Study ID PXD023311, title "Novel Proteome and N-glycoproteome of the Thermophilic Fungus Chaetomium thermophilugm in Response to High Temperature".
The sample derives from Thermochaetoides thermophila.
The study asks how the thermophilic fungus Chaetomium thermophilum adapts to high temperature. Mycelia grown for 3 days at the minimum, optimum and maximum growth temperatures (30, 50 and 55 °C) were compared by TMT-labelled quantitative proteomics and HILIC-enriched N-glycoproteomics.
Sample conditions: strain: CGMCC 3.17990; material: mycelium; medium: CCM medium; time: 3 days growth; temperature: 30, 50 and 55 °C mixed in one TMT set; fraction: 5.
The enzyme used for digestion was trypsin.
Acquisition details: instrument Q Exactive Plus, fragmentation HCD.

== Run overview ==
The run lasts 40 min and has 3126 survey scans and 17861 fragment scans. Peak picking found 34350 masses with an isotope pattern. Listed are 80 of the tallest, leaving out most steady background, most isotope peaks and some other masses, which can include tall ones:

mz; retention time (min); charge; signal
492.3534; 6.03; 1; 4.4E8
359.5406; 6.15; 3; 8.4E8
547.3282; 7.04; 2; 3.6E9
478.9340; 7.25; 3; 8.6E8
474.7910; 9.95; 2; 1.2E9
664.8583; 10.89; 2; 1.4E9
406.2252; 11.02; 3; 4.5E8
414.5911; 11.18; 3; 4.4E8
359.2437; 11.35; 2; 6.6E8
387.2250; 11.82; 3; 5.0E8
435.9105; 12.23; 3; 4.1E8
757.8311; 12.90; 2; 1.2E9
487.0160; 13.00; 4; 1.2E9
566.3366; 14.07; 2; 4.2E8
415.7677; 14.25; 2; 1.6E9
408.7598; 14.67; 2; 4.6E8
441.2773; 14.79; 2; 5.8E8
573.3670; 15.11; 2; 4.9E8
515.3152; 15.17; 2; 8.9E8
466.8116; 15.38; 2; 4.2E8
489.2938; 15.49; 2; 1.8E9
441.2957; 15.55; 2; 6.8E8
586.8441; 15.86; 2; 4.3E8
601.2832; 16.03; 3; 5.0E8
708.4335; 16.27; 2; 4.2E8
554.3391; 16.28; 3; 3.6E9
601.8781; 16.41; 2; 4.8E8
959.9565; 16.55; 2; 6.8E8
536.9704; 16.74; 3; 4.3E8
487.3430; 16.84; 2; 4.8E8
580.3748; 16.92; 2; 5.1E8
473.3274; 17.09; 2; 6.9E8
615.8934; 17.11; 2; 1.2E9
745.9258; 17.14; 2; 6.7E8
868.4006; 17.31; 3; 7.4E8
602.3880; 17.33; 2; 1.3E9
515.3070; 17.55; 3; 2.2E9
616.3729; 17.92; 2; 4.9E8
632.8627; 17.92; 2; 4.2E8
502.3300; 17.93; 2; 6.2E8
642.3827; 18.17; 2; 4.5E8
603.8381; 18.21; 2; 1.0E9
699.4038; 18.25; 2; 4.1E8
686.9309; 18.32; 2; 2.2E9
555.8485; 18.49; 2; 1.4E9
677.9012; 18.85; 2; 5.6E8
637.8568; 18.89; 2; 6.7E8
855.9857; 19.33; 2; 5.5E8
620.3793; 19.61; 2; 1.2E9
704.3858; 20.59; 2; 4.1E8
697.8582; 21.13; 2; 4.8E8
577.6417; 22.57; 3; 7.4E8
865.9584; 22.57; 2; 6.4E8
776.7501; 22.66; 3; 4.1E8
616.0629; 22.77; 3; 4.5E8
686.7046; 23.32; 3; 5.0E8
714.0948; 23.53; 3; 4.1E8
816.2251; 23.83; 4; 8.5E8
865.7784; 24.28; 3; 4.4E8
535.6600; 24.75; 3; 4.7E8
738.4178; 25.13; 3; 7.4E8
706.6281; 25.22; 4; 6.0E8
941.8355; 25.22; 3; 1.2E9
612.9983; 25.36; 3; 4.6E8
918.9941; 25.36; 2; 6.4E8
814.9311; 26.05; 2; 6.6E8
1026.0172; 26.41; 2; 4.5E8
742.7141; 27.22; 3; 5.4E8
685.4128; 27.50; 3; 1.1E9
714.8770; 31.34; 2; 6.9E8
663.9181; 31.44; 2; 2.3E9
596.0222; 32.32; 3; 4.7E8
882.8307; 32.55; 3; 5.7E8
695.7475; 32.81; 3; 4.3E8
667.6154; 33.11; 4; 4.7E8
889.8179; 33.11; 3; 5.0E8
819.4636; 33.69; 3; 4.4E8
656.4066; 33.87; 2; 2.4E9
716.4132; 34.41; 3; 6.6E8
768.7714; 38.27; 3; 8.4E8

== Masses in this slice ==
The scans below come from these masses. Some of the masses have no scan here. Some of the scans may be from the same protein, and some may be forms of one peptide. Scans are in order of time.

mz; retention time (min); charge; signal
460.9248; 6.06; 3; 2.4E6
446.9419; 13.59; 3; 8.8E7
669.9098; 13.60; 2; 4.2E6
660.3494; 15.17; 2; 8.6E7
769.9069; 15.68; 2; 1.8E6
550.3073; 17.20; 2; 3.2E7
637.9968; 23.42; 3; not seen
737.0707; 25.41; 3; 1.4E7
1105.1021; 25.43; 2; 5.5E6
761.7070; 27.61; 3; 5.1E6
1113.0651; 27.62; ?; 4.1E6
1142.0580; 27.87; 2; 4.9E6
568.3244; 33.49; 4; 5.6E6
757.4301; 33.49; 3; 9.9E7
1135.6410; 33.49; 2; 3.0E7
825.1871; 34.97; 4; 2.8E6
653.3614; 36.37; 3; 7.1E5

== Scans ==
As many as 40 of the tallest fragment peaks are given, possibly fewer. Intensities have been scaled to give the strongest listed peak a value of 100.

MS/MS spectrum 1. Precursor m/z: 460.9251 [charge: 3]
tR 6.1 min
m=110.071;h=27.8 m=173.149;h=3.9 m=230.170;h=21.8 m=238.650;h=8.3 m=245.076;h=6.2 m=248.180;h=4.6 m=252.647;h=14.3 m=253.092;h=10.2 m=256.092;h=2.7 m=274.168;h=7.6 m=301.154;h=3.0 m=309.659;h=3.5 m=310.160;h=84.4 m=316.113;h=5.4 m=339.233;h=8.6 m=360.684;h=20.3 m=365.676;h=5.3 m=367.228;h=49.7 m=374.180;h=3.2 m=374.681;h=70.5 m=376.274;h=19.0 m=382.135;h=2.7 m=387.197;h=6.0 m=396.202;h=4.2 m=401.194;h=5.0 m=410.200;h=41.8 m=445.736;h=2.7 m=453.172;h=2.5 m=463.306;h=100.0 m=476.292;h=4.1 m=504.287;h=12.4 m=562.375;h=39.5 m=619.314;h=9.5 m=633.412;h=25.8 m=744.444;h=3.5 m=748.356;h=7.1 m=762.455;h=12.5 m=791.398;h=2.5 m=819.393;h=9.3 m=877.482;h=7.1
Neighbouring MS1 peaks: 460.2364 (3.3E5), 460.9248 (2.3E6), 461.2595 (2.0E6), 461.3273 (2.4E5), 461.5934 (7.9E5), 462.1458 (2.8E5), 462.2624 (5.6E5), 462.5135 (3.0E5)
Best match: (+229.16)-HHDEAVSK(+229.16)
Assignment confidence: 0.99
Source protein: Nitronate monooxygenase domain-containing protein (CTHT_0074680, G0SI66, Chaetomium thermophilum)
Labelled peaks: 110.071 [immonium H], 230.170 [intact tag], 245.076 [internal DE], 252.647 [b(2) 2+], 253.092 [internal HD], 301.154 [b(3)-H2O 2+], 310.160 [b(3) 2+], 316.113 [internal DEA], 339.233 [a(1)], 365.676 [b(4)-H2O 2+], 367.228 [b(1)], 374.681 [b(4) 2+], 376.274 [y(1)], 382.135 [internal HDE], 401.194 [b(5)-H2O 2+], 410.200 [b(5) 2+], 453.172 [internal HDEA], 463.306 [y(2)], 476.292 [a(2)], 504.287 [b(2)], 562.375 [y(3)], 619.314 [b(3)], 633.412 [y(4)], 744.444 [y(5)-H2O], 748.356 [b(4)], 762.455 [y(5)], 791.398 [a(5)], 819.393 [b(5)], 877.482 [y(6)]

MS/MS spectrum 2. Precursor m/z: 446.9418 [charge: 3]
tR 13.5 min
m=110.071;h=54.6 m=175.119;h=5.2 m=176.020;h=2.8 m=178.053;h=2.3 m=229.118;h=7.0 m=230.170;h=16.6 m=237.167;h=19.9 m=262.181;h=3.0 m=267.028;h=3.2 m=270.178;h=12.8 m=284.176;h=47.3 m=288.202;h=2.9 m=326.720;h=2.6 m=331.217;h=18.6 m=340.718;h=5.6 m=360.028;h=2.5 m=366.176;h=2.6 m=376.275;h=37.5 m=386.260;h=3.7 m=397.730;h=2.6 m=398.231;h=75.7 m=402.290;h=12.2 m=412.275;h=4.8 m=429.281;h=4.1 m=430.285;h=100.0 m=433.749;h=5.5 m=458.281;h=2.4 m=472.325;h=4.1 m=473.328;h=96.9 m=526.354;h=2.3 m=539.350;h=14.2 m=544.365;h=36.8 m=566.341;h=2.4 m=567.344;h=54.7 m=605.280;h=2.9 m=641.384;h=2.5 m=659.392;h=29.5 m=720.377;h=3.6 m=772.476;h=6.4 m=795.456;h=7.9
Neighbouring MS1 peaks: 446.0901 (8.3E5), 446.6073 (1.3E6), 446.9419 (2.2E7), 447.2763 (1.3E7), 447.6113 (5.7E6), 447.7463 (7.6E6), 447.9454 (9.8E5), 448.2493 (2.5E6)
Best match: (+229.16)-TVHLDAPK(+229.16)
Assignment confidence: 0.99
Source protein: Putative heat shock protein (CTHT_0008010, G0RZX9, Chaetomium thermophilum)
Labelled peaks: 110.071 [immonium H], 229.118 [internal LD], 230.170 [intact tag], 237.167 [y(2) 2+], 284.176 [b(3) 2+], 331.217 [b(1)], 340.718 [b(4) 2+], 366.176 [internal HLD], 376.275 [y(1)], 398.231 [b(5) 2+], 402.290 [a(2)], 412.275 [b(2)-H2O], 430.285 [b(2)], 433.749 [b(6) 2+], 473.328 [y(2)], 526.354 [y(3)-H2O], 539.350 [a(3)], 544.365 [y(3)], 567.344 [b(3)], 641.384 [y(4)-H2O], 659.392 [y(4)], 772.476 [y(5)], 795.456 [b(5)]

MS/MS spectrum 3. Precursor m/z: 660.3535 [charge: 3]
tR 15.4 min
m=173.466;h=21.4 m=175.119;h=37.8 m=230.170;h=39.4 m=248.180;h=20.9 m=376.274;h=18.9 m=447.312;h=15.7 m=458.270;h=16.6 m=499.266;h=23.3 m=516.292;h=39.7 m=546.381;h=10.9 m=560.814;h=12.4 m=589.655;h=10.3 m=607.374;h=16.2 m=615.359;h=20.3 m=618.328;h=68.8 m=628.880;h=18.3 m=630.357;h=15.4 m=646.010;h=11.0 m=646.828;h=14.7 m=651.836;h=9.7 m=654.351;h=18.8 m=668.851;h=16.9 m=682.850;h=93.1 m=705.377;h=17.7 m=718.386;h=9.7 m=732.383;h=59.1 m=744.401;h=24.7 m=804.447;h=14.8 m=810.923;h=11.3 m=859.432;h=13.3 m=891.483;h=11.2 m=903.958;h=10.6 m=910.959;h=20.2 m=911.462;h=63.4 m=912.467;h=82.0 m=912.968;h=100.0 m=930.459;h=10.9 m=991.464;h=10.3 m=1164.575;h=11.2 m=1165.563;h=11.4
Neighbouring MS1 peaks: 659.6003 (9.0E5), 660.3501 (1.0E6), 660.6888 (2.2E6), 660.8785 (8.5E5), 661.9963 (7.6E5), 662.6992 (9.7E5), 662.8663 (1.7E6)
Best match: (+229.16)-EK(+229.16)SSTEDEVPPFR
Assignment confidence: 0.99
Source protein: glutaminase (CTHT_0037180, G0S7W0, Chaetomium thermophilum)
Labelled peaks: 175.119 [y(1)], 230.170 [intact tag], 499.266 [y(4)-NH3], 516.292 [y(4)], 560.814 [b(6) 2+], 615.359 [y(5)], 618.328 [b(7) 2+], 654.351 [precursor-H2O 3+], 682.850 [b(8) 2+], 732.383 [b(9) 2+], 744.401 [y(6)], 810.923 [y(12) 2+], 859.432 [y(7)]

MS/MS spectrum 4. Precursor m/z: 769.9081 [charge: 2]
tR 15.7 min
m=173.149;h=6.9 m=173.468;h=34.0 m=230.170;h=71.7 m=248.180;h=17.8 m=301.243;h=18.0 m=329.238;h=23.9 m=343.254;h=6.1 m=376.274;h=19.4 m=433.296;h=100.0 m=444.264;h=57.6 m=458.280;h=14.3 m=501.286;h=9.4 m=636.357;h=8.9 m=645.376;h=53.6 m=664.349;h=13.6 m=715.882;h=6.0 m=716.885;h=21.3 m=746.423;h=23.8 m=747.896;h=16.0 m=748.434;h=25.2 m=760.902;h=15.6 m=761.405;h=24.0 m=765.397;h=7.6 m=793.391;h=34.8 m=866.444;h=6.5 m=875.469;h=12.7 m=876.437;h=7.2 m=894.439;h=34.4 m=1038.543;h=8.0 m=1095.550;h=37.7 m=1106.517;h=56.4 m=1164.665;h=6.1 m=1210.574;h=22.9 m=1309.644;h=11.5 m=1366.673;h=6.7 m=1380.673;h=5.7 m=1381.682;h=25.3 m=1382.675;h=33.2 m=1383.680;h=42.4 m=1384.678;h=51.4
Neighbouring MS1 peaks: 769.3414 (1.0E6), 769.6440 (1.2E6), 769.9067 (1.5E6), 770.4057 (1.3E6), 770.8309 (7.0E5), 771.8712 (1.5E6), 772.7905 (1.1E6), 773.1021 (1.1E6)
Best match: (+229.16)-VDGYETPDGK(+229.16)
Assignment confidence: 0.99
Source protein: non-specific serine/threonine protein kinase (CTHT_0051200, G0SDB6, Chaetomium thermophilum)
Labelled peaks: 230.170 [intact tag], 301.243 [a(1)], 329.238 [b(1)], 376.274 [y(1)], 433.296 [y(2)], 444.264 [b(2)], 501.286 [b(3)], 636.357 [a(4)], 645.376 [y(4)], 664.349 [b(4)], 746.423 [y(5)], 760.902 [precursor-H2O 2+], 761.405 [precursor-H2O 2+ isotope], 765.397 [a(5)], 793.391 [b(5)], 866.444 [a(6)], 875.469 [y(6)], 894.439 [b(6)], 1095.550 [y(8)], 1106.517 [b(8)], 1210.574 [y(9)]

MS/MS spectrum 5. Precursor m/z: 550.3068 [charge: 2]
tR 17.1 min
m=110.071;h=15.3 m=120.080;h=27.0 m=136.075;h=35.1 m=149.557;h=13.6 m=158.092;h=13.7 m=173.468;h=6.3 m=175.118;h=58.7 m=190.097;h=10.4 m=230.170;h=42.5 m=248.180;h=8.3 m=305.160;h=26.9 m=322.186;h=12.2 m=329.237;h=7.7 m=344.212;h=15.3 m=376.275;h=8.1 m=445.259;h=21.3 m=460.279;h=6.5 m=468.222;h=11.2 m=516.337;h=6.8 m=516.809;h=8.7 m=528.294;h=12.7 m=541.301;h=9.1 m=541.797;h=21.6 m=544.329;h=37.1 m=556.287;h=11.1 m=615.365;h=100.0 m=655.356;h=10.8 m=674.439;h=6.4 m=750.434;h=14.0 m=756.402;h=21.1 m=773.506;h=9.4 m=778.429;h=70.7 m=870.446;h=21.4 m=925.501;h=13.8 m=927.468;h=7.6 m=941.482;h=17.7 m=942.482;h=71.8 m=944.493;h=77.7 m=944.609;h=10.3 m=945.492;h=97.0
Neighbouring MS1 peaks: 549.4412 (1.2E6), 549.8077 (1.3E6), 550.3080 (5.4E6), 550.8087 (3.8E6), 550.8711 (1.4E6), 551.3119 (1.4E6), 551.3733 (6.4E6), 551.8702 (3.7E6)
Best match: (+229.16)-NTVAYFR
Assignment confidence: 0.99
Source protein: Putative heat shock protein (CTHT_0008010, G0RZX9, Chaetomium thermophilum)
Labelled peaks: 120.080 [immonium F], 136.075 [immonium Y], 158.092 [y(1)-NH3], 175.118 [y(1)], 230.170 [intact tag], 305.160 [y(2)-NH3], 322.186 [y(2)], 344.212 [b(1)], 445.259 [b(2)], 468.222 [y(3)-NH3], 516.337 [a(3)], 541.301 [precursor-H2O 2+], 541.797 [precursor-NH3 2+], 544.329 [b(3)], 556.287 [y(4)], 615.365 [b(4)], 655.356 [y(5)], 750.434 [a(5)], 756.402 [y(6)], 778.429 [b(5)], 925.501 [b(6)]

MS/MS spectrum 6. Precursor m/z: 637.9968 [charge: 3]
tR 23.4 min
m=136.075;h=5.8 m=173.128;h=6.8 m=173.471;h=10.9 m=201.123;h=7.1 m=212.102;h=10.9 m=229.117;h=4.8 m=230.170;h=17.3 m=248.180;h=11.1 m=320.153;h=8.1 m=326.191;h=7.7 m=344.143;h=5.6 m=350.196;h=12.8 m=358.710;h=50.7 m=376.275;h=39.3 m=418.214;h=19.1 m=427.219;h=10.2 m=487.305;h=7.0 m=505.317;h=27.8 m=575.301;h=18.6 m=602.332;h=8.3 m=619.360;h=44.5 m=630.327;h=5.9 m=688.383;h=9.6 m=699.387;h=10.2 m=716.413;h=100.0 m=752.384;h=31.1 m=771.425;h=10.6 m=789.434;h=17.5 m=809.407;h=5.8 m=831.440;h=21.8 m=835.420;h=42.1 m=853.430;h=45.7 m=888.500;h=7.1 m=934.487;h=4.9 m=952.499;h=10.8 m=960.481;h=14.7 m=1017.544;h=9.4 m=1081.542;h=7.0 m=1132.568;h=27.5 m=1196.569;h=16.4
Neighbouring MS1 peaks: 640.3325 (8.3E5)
Best match: (+229.16)-M(+15.99)FDITVEDPNEK(+229.16)
Assignment confidence: 0.99
Source protein: proline--tRNA ligase (CTHT_0036140, G0S7A3, Chaetomium thermophilum)
Labelled peaks: 173.128 [internal TV-CO], 201.123 [internal TV], 212.102 [internal PN], 229.117 [internal DI], 230.170 [intact tag], 344.143 [internal VED], 350.196 [y(4)-NH3 2+], 358.710 [y(4) 2+], 376.275 [y(1)], 487.305 [y(2)-H2O], 505.317 [y(2)], 575.301 [b(3)-CH4SO], 602.332 [y(3)-NH3], 619.360 [y(3)], 688.383 [b(4)-CH4SO], 699.387 [y(4)-NH3], 716.413 [y(4)], 752.384 [b(4)], 789.434 [b(5)-CH4SO], 831.440 [y(5)], 835.420 [b(5)-H2O], 853.430 [b(5)], 888.500 [b(6)-CH4SO], 934.487 [b(6)-H2O], 952.499 [b(6)], 960.481 [y(6)], 1017.544 [b(7)-CH4SO], 1081.542 [b(7)], 1132.568 [b(8)-CH4SO], 1196.569 [b(8)]

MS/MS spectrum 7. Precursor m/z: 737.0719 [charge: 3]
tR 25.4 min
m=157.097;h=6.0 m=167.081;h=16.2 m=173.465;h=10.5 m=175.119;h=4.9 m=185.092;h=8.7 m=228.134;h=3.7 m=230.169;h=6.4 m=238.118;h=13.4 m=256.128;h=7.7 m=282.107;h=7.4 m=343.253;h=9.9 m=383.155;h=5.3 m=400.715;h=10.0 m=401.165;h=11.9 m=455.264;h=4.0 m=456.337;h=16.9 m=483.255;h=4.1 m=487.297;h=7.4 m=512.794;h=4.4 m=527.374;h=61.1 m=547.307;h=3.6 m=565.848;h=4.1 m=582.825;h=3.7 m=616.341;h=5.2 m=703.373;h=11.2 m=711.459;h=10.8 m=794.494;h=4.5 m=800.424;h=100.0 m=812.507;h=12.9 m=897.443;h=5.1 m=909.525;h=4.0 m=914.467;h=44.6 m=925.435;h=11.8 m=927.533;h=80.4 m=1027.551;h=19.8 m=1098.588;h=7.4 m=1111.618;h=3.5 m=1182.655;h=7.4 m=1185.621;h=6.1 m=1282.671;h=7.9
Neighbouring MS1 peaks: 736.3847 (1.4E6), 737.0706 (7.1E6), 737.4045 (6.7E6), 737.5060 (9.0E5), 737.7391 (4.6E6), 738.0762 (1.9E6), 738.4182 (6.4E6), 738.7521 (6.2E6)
Best match: (+229.16)-ILAPSTDPSALNPSELQAR
Assignment confidence: 0.99
Source protein: Putative heat shock protein (CTHT_0008010, G0RZX9, Chaetomium thermophilum)
Labelled peaks: 157.097 [internal PS-CO], 167.081 [internal PS-H2O], 175.119 [y(1)], 185.092 [internal PS], 228.134 [internal LN], 230.169 [intact tag], 238.118 [internal APS-H2O], 256.128 [internal APS], 343.253 [b(1)], 400.715 [y(7) 2+], 401.165 [internal PSTD], 456.337 [b(2)], 483.255 [internal PSALN], 487.297 [y(4)], 527.374 [b(3)], 616.341 [y(5)], 703.373 [y(6)], 711.459 [b(5)], 794.494 [b(6)-H2O], 800.424 [y(7)], 812.507 [b(6)], 897.443 [y(8)-NH3], 909.525 [b(7)-H2O], 914.467 [y(8)], 927.533 [b(7)], 1027.551 [y(9)], 1098.588 [y(10)], 1111.618 [b(9)], 1182.655 [b(10)], 1185.621 [y(11)], 1282.671 [y(12)]

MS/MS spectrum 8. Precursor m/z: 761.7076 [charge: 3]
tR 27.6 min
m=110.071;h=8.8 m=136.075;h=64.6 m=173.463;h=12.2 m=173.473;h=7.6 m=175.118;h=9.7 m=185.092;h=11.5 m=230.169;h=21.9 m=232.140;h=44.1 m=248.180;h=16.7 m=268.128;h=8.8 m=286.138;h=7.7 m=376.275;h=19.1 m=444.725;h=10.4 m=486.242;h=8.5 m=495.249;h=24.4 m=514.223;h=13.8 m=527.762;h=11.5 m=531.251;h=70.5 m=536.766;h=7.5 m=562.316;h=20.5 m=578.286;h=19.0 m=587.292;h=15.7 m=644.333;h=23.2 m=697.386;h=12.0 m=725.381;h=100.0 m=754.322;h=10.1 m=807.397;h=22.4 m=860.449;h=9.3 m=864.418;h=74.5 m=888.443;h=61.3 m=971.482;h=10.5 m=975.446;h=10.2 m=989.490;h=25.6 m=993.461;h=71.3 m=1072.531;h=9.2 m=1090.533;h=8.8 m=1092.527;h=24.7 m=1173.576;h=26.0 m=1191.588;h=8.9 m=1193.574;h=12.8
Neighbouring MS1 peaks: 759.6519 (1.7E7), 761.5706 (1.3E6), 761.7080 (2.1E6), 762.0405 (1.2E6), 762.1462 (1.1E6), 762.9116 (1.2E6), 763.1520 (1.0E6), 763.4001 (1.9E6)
Best match: (+229.16)-FAGGYYTTTVEGYIPSN(+0.98)GR
Assignment confidence: 0.98
Source protein: proline--tRNA ligase (CTHT_0036140, G0S7A3, Chaetomium thermophilum)
Labelled peaks: 136.075 [immonium Y], 175.118 [y(1)], 185.092 [internal PS], 230.169 [intact tag], 232.140 [y(2)], 268.128 [internal VEG-H2O], 286.138 [internal VEG], 514.223 [y(5)-NH3], 531.251 [y(5)], 562.316 [b(4)], 644.333 [y(6)], 697.386 [a(5)], 725.381 [b(5)], 807.397 [y(7)], 860.449 [a(6)], 864.418 [y(8)], 888.443 [b(6)], 971.482 [b(7)-H2O], 975.446 [y(9)-H2O], 989.490 [b(7)], 993.461 [y(9)], 1072.531 [b(8)-H2O], 1090.533 [b(8)], 1092.527 [y(10)], 1173.576 [b(9)-H2O], 1191.588 [b(9)], 1193.574 [y(11)]

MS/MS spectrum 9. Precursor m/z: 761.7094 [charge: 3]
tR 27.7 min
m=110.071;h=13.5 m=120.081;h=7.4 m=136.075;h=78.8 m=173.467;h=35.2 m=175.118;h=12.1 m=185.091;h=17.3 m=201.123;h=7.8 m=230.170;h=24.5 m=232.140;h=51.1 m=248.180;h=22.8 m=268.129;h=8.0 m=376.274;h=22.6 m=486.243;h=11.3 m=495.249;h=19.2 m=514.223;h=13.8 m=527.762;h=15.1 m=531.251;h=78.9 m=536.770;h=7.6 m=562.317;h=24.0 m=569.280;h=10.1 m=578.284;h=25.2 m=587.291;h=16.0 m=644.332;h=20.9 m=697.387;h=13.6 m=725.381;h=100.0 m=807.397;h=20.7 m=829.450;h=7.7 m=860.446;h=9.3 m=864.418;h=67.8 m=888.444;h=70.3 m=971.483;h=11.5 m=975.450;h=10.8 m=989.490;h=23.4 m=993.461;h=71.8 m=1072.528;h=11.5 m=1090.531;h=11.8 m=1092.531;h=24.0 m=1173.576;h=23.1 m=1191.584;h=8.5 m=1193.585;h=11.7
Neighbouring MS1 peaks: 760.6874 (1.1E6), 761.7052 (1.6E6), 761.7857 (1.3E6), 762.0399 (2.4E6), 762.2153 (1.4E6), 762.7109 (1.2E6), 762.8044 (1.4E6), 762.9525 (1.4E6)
The same precursor as scan 8 and at about the same time. Shared peaks include that scan's y(2), y(5), y(6), y(7), y(8), y(9), y(10) and y(11).
Best match: (+229.16)-FAGGYYTTTVEGYIPSN(+0.98)GR
Assignment confidence: 0.98
Source protein: proline--tRNA ligase (CTHT_0036140, G0S7A3, Chaetomium thermophilum)
Labelled peaks: 120.081 [immonium F], 136.075 [immonium Y], 175.118 [y(1)], 185.091 [internal PS], 201.123 [internal TV], 230.170 [intact tag], 232.140 [y(2)], 514.223 [y(5)-NH3], 531.251 [y(5)], 562.317 [b(4)], 644.332 [y(6)], 697.387 [a(5)], 725.381 [b(5)], 807.397 [y(7)], 860.446 [a(6)], 864.418 [y(8)], 888.444 [b(6)], 971.483 [b(7)-H2O], 975.450 [y(9)-H2O], 989.490 [b(7)], 993.461 [y(9)], 1072.528 [b(8)-H2O], 1090.531 [b(8)], 1092.531 [y(10)], 1173.576 [b(9)-H2O], 1191.584 [b(9)], 1193.585 [y(11)]

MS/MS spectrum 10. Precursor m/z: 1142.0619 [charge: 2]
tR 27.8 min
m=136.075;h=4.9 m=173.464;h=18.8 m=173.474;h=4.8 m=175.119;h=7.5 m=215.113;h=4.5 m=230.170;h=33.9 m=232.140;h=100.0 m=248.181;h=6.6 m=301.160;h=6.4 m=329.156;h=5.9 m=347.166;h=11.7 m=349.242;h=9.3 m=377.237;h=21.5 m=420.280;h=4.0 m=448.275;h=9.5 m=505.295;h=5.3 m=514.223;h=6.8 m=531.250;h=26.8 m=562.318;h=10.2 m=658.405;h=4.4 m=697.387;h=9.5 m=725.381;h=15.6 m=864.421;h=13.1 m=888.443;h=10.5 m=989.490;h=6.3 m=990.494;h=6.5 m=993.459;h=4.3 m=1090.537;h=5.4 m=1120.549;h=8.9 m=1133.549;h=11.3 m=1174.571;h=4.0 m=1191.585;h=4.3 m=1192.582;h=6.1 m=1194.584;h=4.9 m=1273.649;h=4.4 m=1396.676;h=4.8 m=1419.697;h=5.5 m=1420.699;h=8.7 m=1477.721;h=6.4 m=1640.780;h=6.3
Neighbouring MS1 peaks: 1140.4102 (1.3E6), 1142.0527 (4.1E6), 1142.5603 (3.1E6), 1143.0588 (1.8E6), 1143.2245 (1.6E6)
Same neutral mass as scan 9, in a different charge state and at about the same time. Recurring here: that scan's b(7), b(8), b(9), y(1), y(2), y(5), y(8) and y(9).
Best match: (+229.16)-FAGGYYTTTVEGYIPSN(+0.98)GR
Assignment confidence: 0.99
Source protein: proline--tRNA ligase (CTHT_0036140, G0S7A3, Chaetomium thermophilum)
Labelled peaks: 136.075 [immonium Y], 175.119 [y(1)], 215.113 [y(2)-NH3], 230.170 [intact tag], 232.140 [y(2)], 329.156 [y(3)-H2O], 347.166 [y(3)], 349.242 [a(1)], 377.237 [b(1)], 420.280 [a(2)], 448.275 [b(2)], 505.295 [b(3)], 514.223 [y(5)-NH3], 531.250 [y(5)], 562.318 [b(4)], 697.387 [a(5)], 725.381 [b(5)], 864.421 [y(8)], 888.443 [b(6)], 989.490 [b(7)], 990.494 [b(7) isotope], 993.459 [y(9)], 1090.537 [b(8)], 1133.549 [precursor-NH3 2+], 1191.585 [b(9)], 1192.582 [b(9) isotope], 1419.697 [b(11)], 1420.699 [b(11) isotope]

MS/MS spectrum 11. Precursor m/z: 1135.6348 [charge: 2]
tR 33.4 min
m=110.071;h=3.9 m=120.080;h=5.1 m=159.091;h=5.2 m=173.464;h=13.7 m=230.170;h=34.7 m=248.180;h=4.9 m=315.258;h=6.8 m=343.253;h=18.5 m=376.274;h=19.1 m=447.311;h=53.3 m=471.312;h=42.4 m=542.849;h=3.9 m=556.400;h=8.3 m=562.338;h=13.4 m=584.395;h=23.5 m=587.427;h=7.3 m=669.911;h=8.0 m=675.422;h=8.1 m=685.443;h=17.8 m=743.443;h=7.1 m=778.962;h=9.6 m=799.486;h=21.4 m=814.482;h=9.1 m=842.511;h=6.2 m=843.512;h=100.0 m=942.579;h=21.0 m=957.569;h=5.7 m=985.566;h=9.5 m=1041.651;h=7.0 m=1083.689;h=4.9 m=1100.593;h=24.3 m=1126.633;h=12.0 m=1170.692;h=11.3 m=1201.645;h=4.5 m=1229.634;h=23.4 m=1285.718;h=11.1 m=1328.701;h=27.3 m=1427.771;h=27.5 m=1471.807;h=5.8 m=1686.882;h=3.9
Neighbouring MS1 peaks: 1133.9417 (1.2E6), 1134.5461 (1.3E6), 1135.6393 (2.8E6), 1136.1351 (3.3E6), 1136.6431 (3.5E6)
Best match: (+229.16)-LQITNWDEVVPALDAK(+229.16)
Assignment confidence: 0.90
Source protein: proline--tRNA ligase (CTHT_0036140, G0S7A3, Chaetomium thermophilum)
Labelled peaks: 159.091 [immonium W], 230.170 [intact tag], 315.258 [a(1)], 343.253 [b(1)], 376.274 [y(1)], 447.311 [y(2)], 471.312 [b(2)], 556.400 [a(3)], 562.338 [y(3)], 584.395 [b(3)], 675.422 [y(4)], 685.443 [b(4)], 799.486 [b(5)], 843.512 [y(6)], 942.579 [y(7)], 957.569 [a(6)], 985.566 [b(6)], 1041.651 [y(8)], 1100.593 [b(7)], 1126.633 [precursor-H2O 2+], 1170.692 [y(9)], 1201.645 [a(8)], 1229.634 [b(8)], 1285.718 [y(10)], 1328.701 [b(9)], 1427.771 [b(10)], 1471.807 [y(11)], 1686.882 [y(13)]

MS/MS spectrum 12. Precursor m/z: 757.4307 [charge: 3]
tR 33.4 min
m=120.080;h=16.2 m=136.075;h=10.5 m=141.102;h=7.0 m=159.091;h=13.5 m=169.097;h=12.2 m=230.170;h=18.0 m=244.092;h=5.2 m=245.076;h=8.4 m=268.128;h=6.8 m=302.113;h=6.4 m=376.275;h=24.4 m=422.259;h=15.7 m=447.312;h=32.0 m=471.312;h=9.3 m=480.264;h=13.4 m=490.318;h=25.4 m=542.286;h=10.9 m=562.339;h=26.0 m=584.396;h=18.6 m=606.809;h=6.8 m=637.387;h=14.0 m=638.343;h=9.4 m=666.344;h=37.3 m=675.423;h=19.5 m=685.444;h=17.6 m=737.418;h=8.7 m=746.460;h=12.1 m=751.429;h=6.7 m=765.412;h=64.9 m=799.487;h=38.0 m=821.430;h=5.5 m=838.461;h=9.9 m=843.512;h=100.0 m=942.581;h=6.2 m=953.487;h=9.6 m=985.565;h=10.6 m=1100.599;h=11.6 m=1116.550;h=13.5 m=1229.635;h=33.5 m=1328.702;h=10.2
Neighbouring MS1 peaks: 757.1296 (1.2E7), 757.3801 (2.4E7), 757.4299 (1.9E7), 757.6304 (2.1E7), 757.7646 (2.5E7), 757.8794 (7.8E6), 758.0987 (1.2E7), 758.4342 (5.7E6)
Same neutral mass as scan 11, in a different charge state and at about the same time. Shared peaks include that scan's b(8), b(9), y(1), y(2), y(3), y(4), y(6) and y(7).
Best match: (+229.16)-LQITNWDEVVPALDAK(+229.16)
Assignment confidence: 0.99
Source protein: proline--tRNA ligase (CTHT_0036140, G0S7A3, Chaetomium thermophilum)
Labelled peaks: 141.102 [internal PA-CO], 159.091 [immonium W], 169.097 [internal PA], 230.170 [intact tag], 245.076 [internal DE], 302.113 [internal WD], 376.275 [y(1)], 422.259 [y(6) 2+], 447.312 [y(2)], 471.312 [b(2)], 562.339 [y(3)], 584.396 [b(3)], 675.423 [y(4)], 685.444 [b(4)], 746.460 [y(5)], 751.429 [precursor-H2O 3+], 799.487 [b(5)], 843.512 [y(6)], 942.581 [y(7)], 985.565 [b(6)], 1100.599 [b(7)], 1229.635 [b(8)], 1328.702 [b(9)]

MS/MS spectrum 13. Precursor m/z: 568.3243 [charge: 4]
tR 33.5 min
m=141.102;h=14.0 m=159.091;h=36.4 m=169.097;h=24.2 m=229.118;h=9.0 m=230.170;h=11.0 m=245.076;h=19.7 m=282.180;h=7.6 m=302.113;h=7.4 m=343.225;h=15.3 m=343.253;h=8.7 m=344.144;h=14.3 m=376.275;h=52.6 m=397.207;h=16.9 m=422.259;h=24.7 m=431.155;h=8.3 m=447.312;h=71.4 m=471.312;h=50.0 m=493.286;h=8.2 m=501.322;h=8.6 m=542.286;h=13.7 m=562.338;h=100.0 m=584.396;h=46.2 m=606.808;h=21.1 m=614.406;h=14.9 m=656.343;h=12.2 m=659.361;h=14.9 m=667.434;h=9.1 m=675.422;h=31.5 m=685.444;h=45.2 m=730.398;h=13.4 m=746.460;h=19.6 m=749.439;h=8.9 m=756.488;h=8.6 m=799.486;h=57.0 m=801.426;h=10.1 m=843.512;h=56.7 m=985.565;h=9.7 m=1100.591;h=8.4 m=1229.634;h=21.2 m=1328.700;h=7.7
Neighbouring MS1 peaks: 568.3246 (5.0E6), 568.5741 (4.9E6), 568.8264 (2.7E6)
Same neutral mass as scan 12, at another charge and at about the same time. Recurring here: scan 12's b(9), y(1), y(2), y(3), y(4), y(5), y(6) and y(6) 2+.
Best match: (+229.16)-LQITNWDEVVPALDAK(+229.16)
Assignment confidence: 0.99
Source protein: proline--tRNA ligase (CTHT_0036140, G0S7A3, Chaetomium thermophilum)
Labelled peaks: 141.102 [internal PA-CO], 159.091 [immonium W], 169.097 [internal PA], 229.118 [internal EV], 230.170 [intact tag], 245.076 [internal DE], 282.180 [internal PAL], 302.113 [internal WD], 343.253 [b(1)], 344.144 [internal DEV], 376.275 [y(1)], 397.207 [internal PALD], 422.259 [y(6) 2+], 431.155 [internal WDE], 447.312 [y(2)], 471.312 [b(2)], 562.338 [y(3)], 584.396 [b(3)], 667.434 [b(4)-H2O], 675.422 [y(4)], 685.444 [b(4)], 746.460 [y(5)], 799.486 [b(5)], 843.512 [y(6)], 985.565 [b(6)], 1100.591 [b(7)], 1229.634 [b(8)], 1328.700 [b(9)]

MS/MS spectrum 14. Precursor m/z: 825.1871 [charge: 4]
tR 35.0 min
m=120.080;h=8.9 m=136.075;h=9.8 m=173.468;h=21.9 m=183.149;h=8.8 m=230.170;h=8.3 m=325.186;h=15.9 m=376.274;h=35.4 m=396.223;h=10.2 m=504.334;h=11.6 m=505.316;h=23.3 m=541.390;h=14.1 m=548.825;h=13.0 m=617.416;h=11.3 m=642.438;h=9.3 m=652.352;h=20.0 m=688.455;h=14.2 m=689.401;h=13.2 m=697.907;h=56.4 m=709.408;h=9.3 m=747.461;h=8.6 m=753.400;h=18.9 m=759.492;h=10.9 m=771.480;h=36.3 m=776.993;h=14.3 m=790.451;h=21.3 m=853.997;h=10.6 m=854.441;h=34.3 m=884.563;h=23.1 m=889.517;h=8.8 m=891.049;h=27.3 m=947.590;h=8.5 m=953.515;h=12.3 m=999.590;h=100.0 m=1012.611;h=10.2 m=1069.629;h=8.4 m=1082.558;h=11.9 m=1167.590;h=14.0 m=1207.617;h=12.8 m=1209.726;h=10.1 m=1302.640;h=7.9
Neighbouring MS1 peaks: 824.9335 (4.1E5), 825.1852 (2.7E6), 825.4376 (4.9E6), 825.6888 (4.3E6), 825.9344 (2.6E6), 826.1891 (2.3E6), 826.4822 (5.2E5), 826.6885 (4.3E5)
Best match: (+229.16)-VLVTEIDPINALQAAM(+15.99)AGYEVTTM(+15.99)EK(+229.16)
Assignment confidence: 0.99
Source protein: Adenosylhomocysteinase (CTHT_0031560, G0S4M7, Chaetomium thermophilum)
Labelled peaks: 136.075 [immonium Y], 230.170 [intact tag], 325.186 [internal PIN], 376.274 [y(1)], 396.223 [internal PINA], 505.316 [y(2)], 541.390 [b(3)], 642.438 [b(4)], 652.352 [y(3)], 689.401 [y(4)-CH4SO], 753.400 [y(4)], 771.480 [b(5)], 790.451 [y(5)-CH4SO], 854.441 [y(5)], 884.563 [b(6)], 889.517 [y(6)-CH4SO], 953.515 [y(6)], 999.590 [b(7)], 1082.558 [y(7)], 1209.726 [b(9)], 1302.640 [y(9)]

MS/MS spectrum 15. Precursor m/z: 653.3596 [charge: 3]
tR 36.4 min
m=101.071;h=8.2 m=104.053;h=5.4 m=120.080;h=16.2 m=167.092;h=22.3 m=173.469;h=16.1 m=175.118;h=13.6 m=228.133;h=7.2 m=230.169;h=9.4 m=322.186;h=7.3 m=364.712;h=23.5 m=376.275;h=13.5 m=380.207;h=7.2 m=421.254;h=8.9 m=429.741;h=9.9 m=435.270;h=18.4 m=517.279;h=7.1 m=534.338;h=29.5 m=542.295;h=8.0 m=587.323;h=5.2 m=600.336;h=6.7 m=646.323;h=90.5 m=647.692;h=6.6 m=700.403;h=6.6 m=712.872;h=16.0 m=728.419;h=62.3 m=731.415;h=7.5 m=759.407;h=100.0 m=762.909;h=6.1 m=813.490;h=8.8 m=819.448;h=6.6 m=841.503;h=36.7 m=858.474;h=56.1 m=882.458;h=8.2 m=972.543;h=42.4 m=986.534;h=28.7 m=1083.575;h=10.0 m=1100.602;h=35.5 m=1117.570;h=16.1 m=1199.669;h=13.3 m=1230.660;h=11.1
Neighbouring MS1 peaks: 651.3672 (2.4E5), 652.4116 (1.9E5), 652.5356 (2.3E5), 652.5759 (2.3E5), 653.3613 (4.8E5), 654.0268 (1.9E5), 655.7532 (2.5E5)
Best match: (+229.16)-EASEIVQMLH(+57.02)VLFR
Assignment confidence: 0.90
Source protein: Nitronate monooxygenase domain-containing protein (CTHT_0074680, G0SI66, Chaetomium thermophilum)
Labelled peaks: 101.071 [immonium Q], 104.053 [immonium M], 120.080 [immonium F], 175.118 [y(1)], 228.133 [internal VQ], 230.169 [intact tag], 322.186 [y(2)], 364.712 [y(5) 2+], 421.254 [y(6) 2+], 435.270 [y(3)], 517.279 [b(3)], 534.338 [y(4)], 542.295 [y(8)-NH3 2+], 600.336 [y(9) 2+], 646.323 [b(4)], 647.692 [precursor-NH3 3+], 712.872 [b(10) 2+], 728.419 [y(5)], 731.415 [a(5)], 759.407 [b(5)], 841.503 [y(6)], 858.474 [b(6)], 972.543 [y(7)], 986.534 [b(7)], 1083.575 [y(8)-NH3], 1100.602 [y(8)], 1117.570 [b(8)], 1199.669 [y(9)], 1230.660 [b(9)]

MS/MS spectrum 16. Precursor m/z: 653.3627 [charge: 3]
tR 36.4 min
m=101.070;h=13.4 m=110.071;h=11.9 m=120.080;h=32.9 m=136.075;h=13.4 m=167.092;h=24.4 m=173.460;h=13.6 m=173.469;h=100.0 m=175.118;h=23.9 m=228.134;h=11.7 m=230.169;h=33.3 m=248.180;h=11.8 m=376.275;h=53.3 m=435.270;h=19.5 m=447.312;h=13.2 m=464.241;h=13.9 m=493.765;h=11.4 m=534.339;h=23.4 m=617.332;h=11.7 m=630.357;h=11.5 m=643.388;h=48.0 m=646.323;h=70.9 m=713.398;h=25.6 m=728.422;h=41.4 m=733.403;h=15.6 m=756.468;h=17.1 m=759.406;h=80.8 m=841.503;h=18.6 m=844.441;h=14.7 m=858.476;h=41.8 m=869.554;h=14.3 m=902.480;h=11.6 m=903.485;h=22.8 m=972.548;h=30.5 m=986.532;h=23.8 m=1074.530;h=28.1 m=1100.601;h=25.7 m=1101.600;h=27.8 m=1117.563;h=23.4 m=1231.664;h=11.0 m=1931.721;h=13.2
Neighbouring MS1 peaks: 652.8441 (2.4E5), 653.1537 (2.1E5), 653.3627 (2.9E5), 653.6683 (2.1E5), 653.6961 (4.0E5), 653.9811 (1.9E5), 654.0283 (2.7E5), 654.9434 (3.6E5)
The same precursor as scan 15 and at about the same time. Recurring here: scan 15's b(7), y(1), y(3), y(4), y(5), y(6), y(7) and y(8).
Best match: (+229.16)-EASEIVQMLH(+57.02)VLFR
Assignment confidence: 0.90
Source protein: Nitronate monooxygenase domain-containing protein (CTHT_0074680, G0SI66, Chaetomium thermophilum)
Labelled peaks: 101.070 [immonium Q], 110.071 [immonium H], 120.080 [immonium F], 175.118 [y(1)], 228.134 [internal VQ], 230.169 [intact tag], 435.270 [y(3)], 534.339 [y(4)], 646.323 [b(4)], 728.422 [y(5)], 759.406 [b(5)], 841.503 [y(6)], 858.476 [b(6)], 972.548 [y(7)], 986.532 [b(7)], 1100.601 [y(8)], 1101.600 [y(8) isotope]

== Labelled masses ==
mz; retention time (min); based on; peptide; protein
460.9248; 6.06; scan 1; (+229.16)-HHDEAVSK(+229.16); Nitronate monooxygenase domain-containing protein (G0SI66)
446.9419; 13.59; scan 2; (+229.16)-TVHLDAPK(+229.16); Putative heat shock protein (G0RZX9)
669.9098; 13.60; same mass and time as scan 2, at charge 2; (+229.16)-TVHLDAPK(+229.16); Putative heat shock protein (G0RZX9)
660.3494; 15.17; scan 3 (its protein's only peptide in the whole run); (+229.16)-EK(+229.16)SSTEDEVPPFR; glutaminase (G0S7W0) (rests on one peptide)
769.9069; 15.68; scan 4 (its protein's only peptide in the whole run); (+229.16)-VDGYETPDGK(+229.16); non-specific serine/threonine protein kinase (G0SDB6) (rests on one peptide)
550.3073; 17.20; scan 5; (+229.16)-NTVAYFR; Putative heat shock protein (G0RZX9)
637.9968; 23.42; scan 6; (+229.16)-M(+15.99)FDITVEDPNEK(+229.16); proline--tRNA ligase (G0S7A3)
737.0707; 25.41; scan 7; (+229.16)-ILAPSTDPSALNPSELQAR; Putative heat shock protein (G0RZX9)
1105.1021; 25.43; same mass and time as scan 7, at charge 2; (+229.16)-ILAPSTDPSALNPSELQAR; Putative heat shock protein (G0RZX9)
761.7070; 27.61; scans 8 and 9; (+229.16)-FAGGYYTTTVEGYIPSN(+0.98)GR; proline--tRNA ligase (G0S7A3)
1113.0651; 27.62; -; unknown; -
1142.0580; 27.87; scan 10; (+229.16)-FAGGYYTTTVEGYIPSN(+0.98)GR; proline--tRNA ligase (G0S7A3)
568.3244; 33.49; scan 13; (+229.16)-LQITNWDEVVPALDAK(+229.16); proline--tRNA ligase (G0S7A3)
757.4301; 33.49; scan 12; (+229.16)-LQITNWDEVVPALDAK(+229.16); proline--tRNA ligase (G0S7A3)
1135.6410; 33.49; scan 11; (+229.16)-LQITNWDEVVPALDAK(+229.16); proline--tRNA ligase (G0S7A3)
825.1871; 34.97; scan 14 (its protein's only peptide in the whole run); (+229.16)-VLVTEIDPINALQAAM(+15.99)AGYEVTTM(+15.99)EK(+229.16); Adenosylhomocysteinase (G0S4M7) (rests on one peptide)
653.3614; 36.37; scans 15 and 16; (+229.16)-EASEIVQMLH(+57.02)VLFR; Nitronate monooxygenase domain-containing protein (G0SI66)

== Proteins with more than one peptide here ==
- Scans 1, 15 and 16: 2 peptides of Nitronate monooxygenase domain-containing protein (CTHT_0074680, G0SI66, Chaetomium thermophilum). These scans cover residues 301-308 and 346-359 of its 359 residues.
- Scans 2, 5 and 7: 3 peptides of Putative heat shock protein (CTHT_0008010, G0RZX9, Chaetomium thermophilum). These scans cover residues 74-80, 374-392 and 455-462 of its 578 residues.
- Scans 6, 8, 9, 10, 11, 12 and 13: 3 peptides of proline--tRNA ligase (CTHT_0036140, G0S7A3, Chaetomium thermophilum). These scans cover residues 241-259, 276-287 and 450-465 of its 546 residues.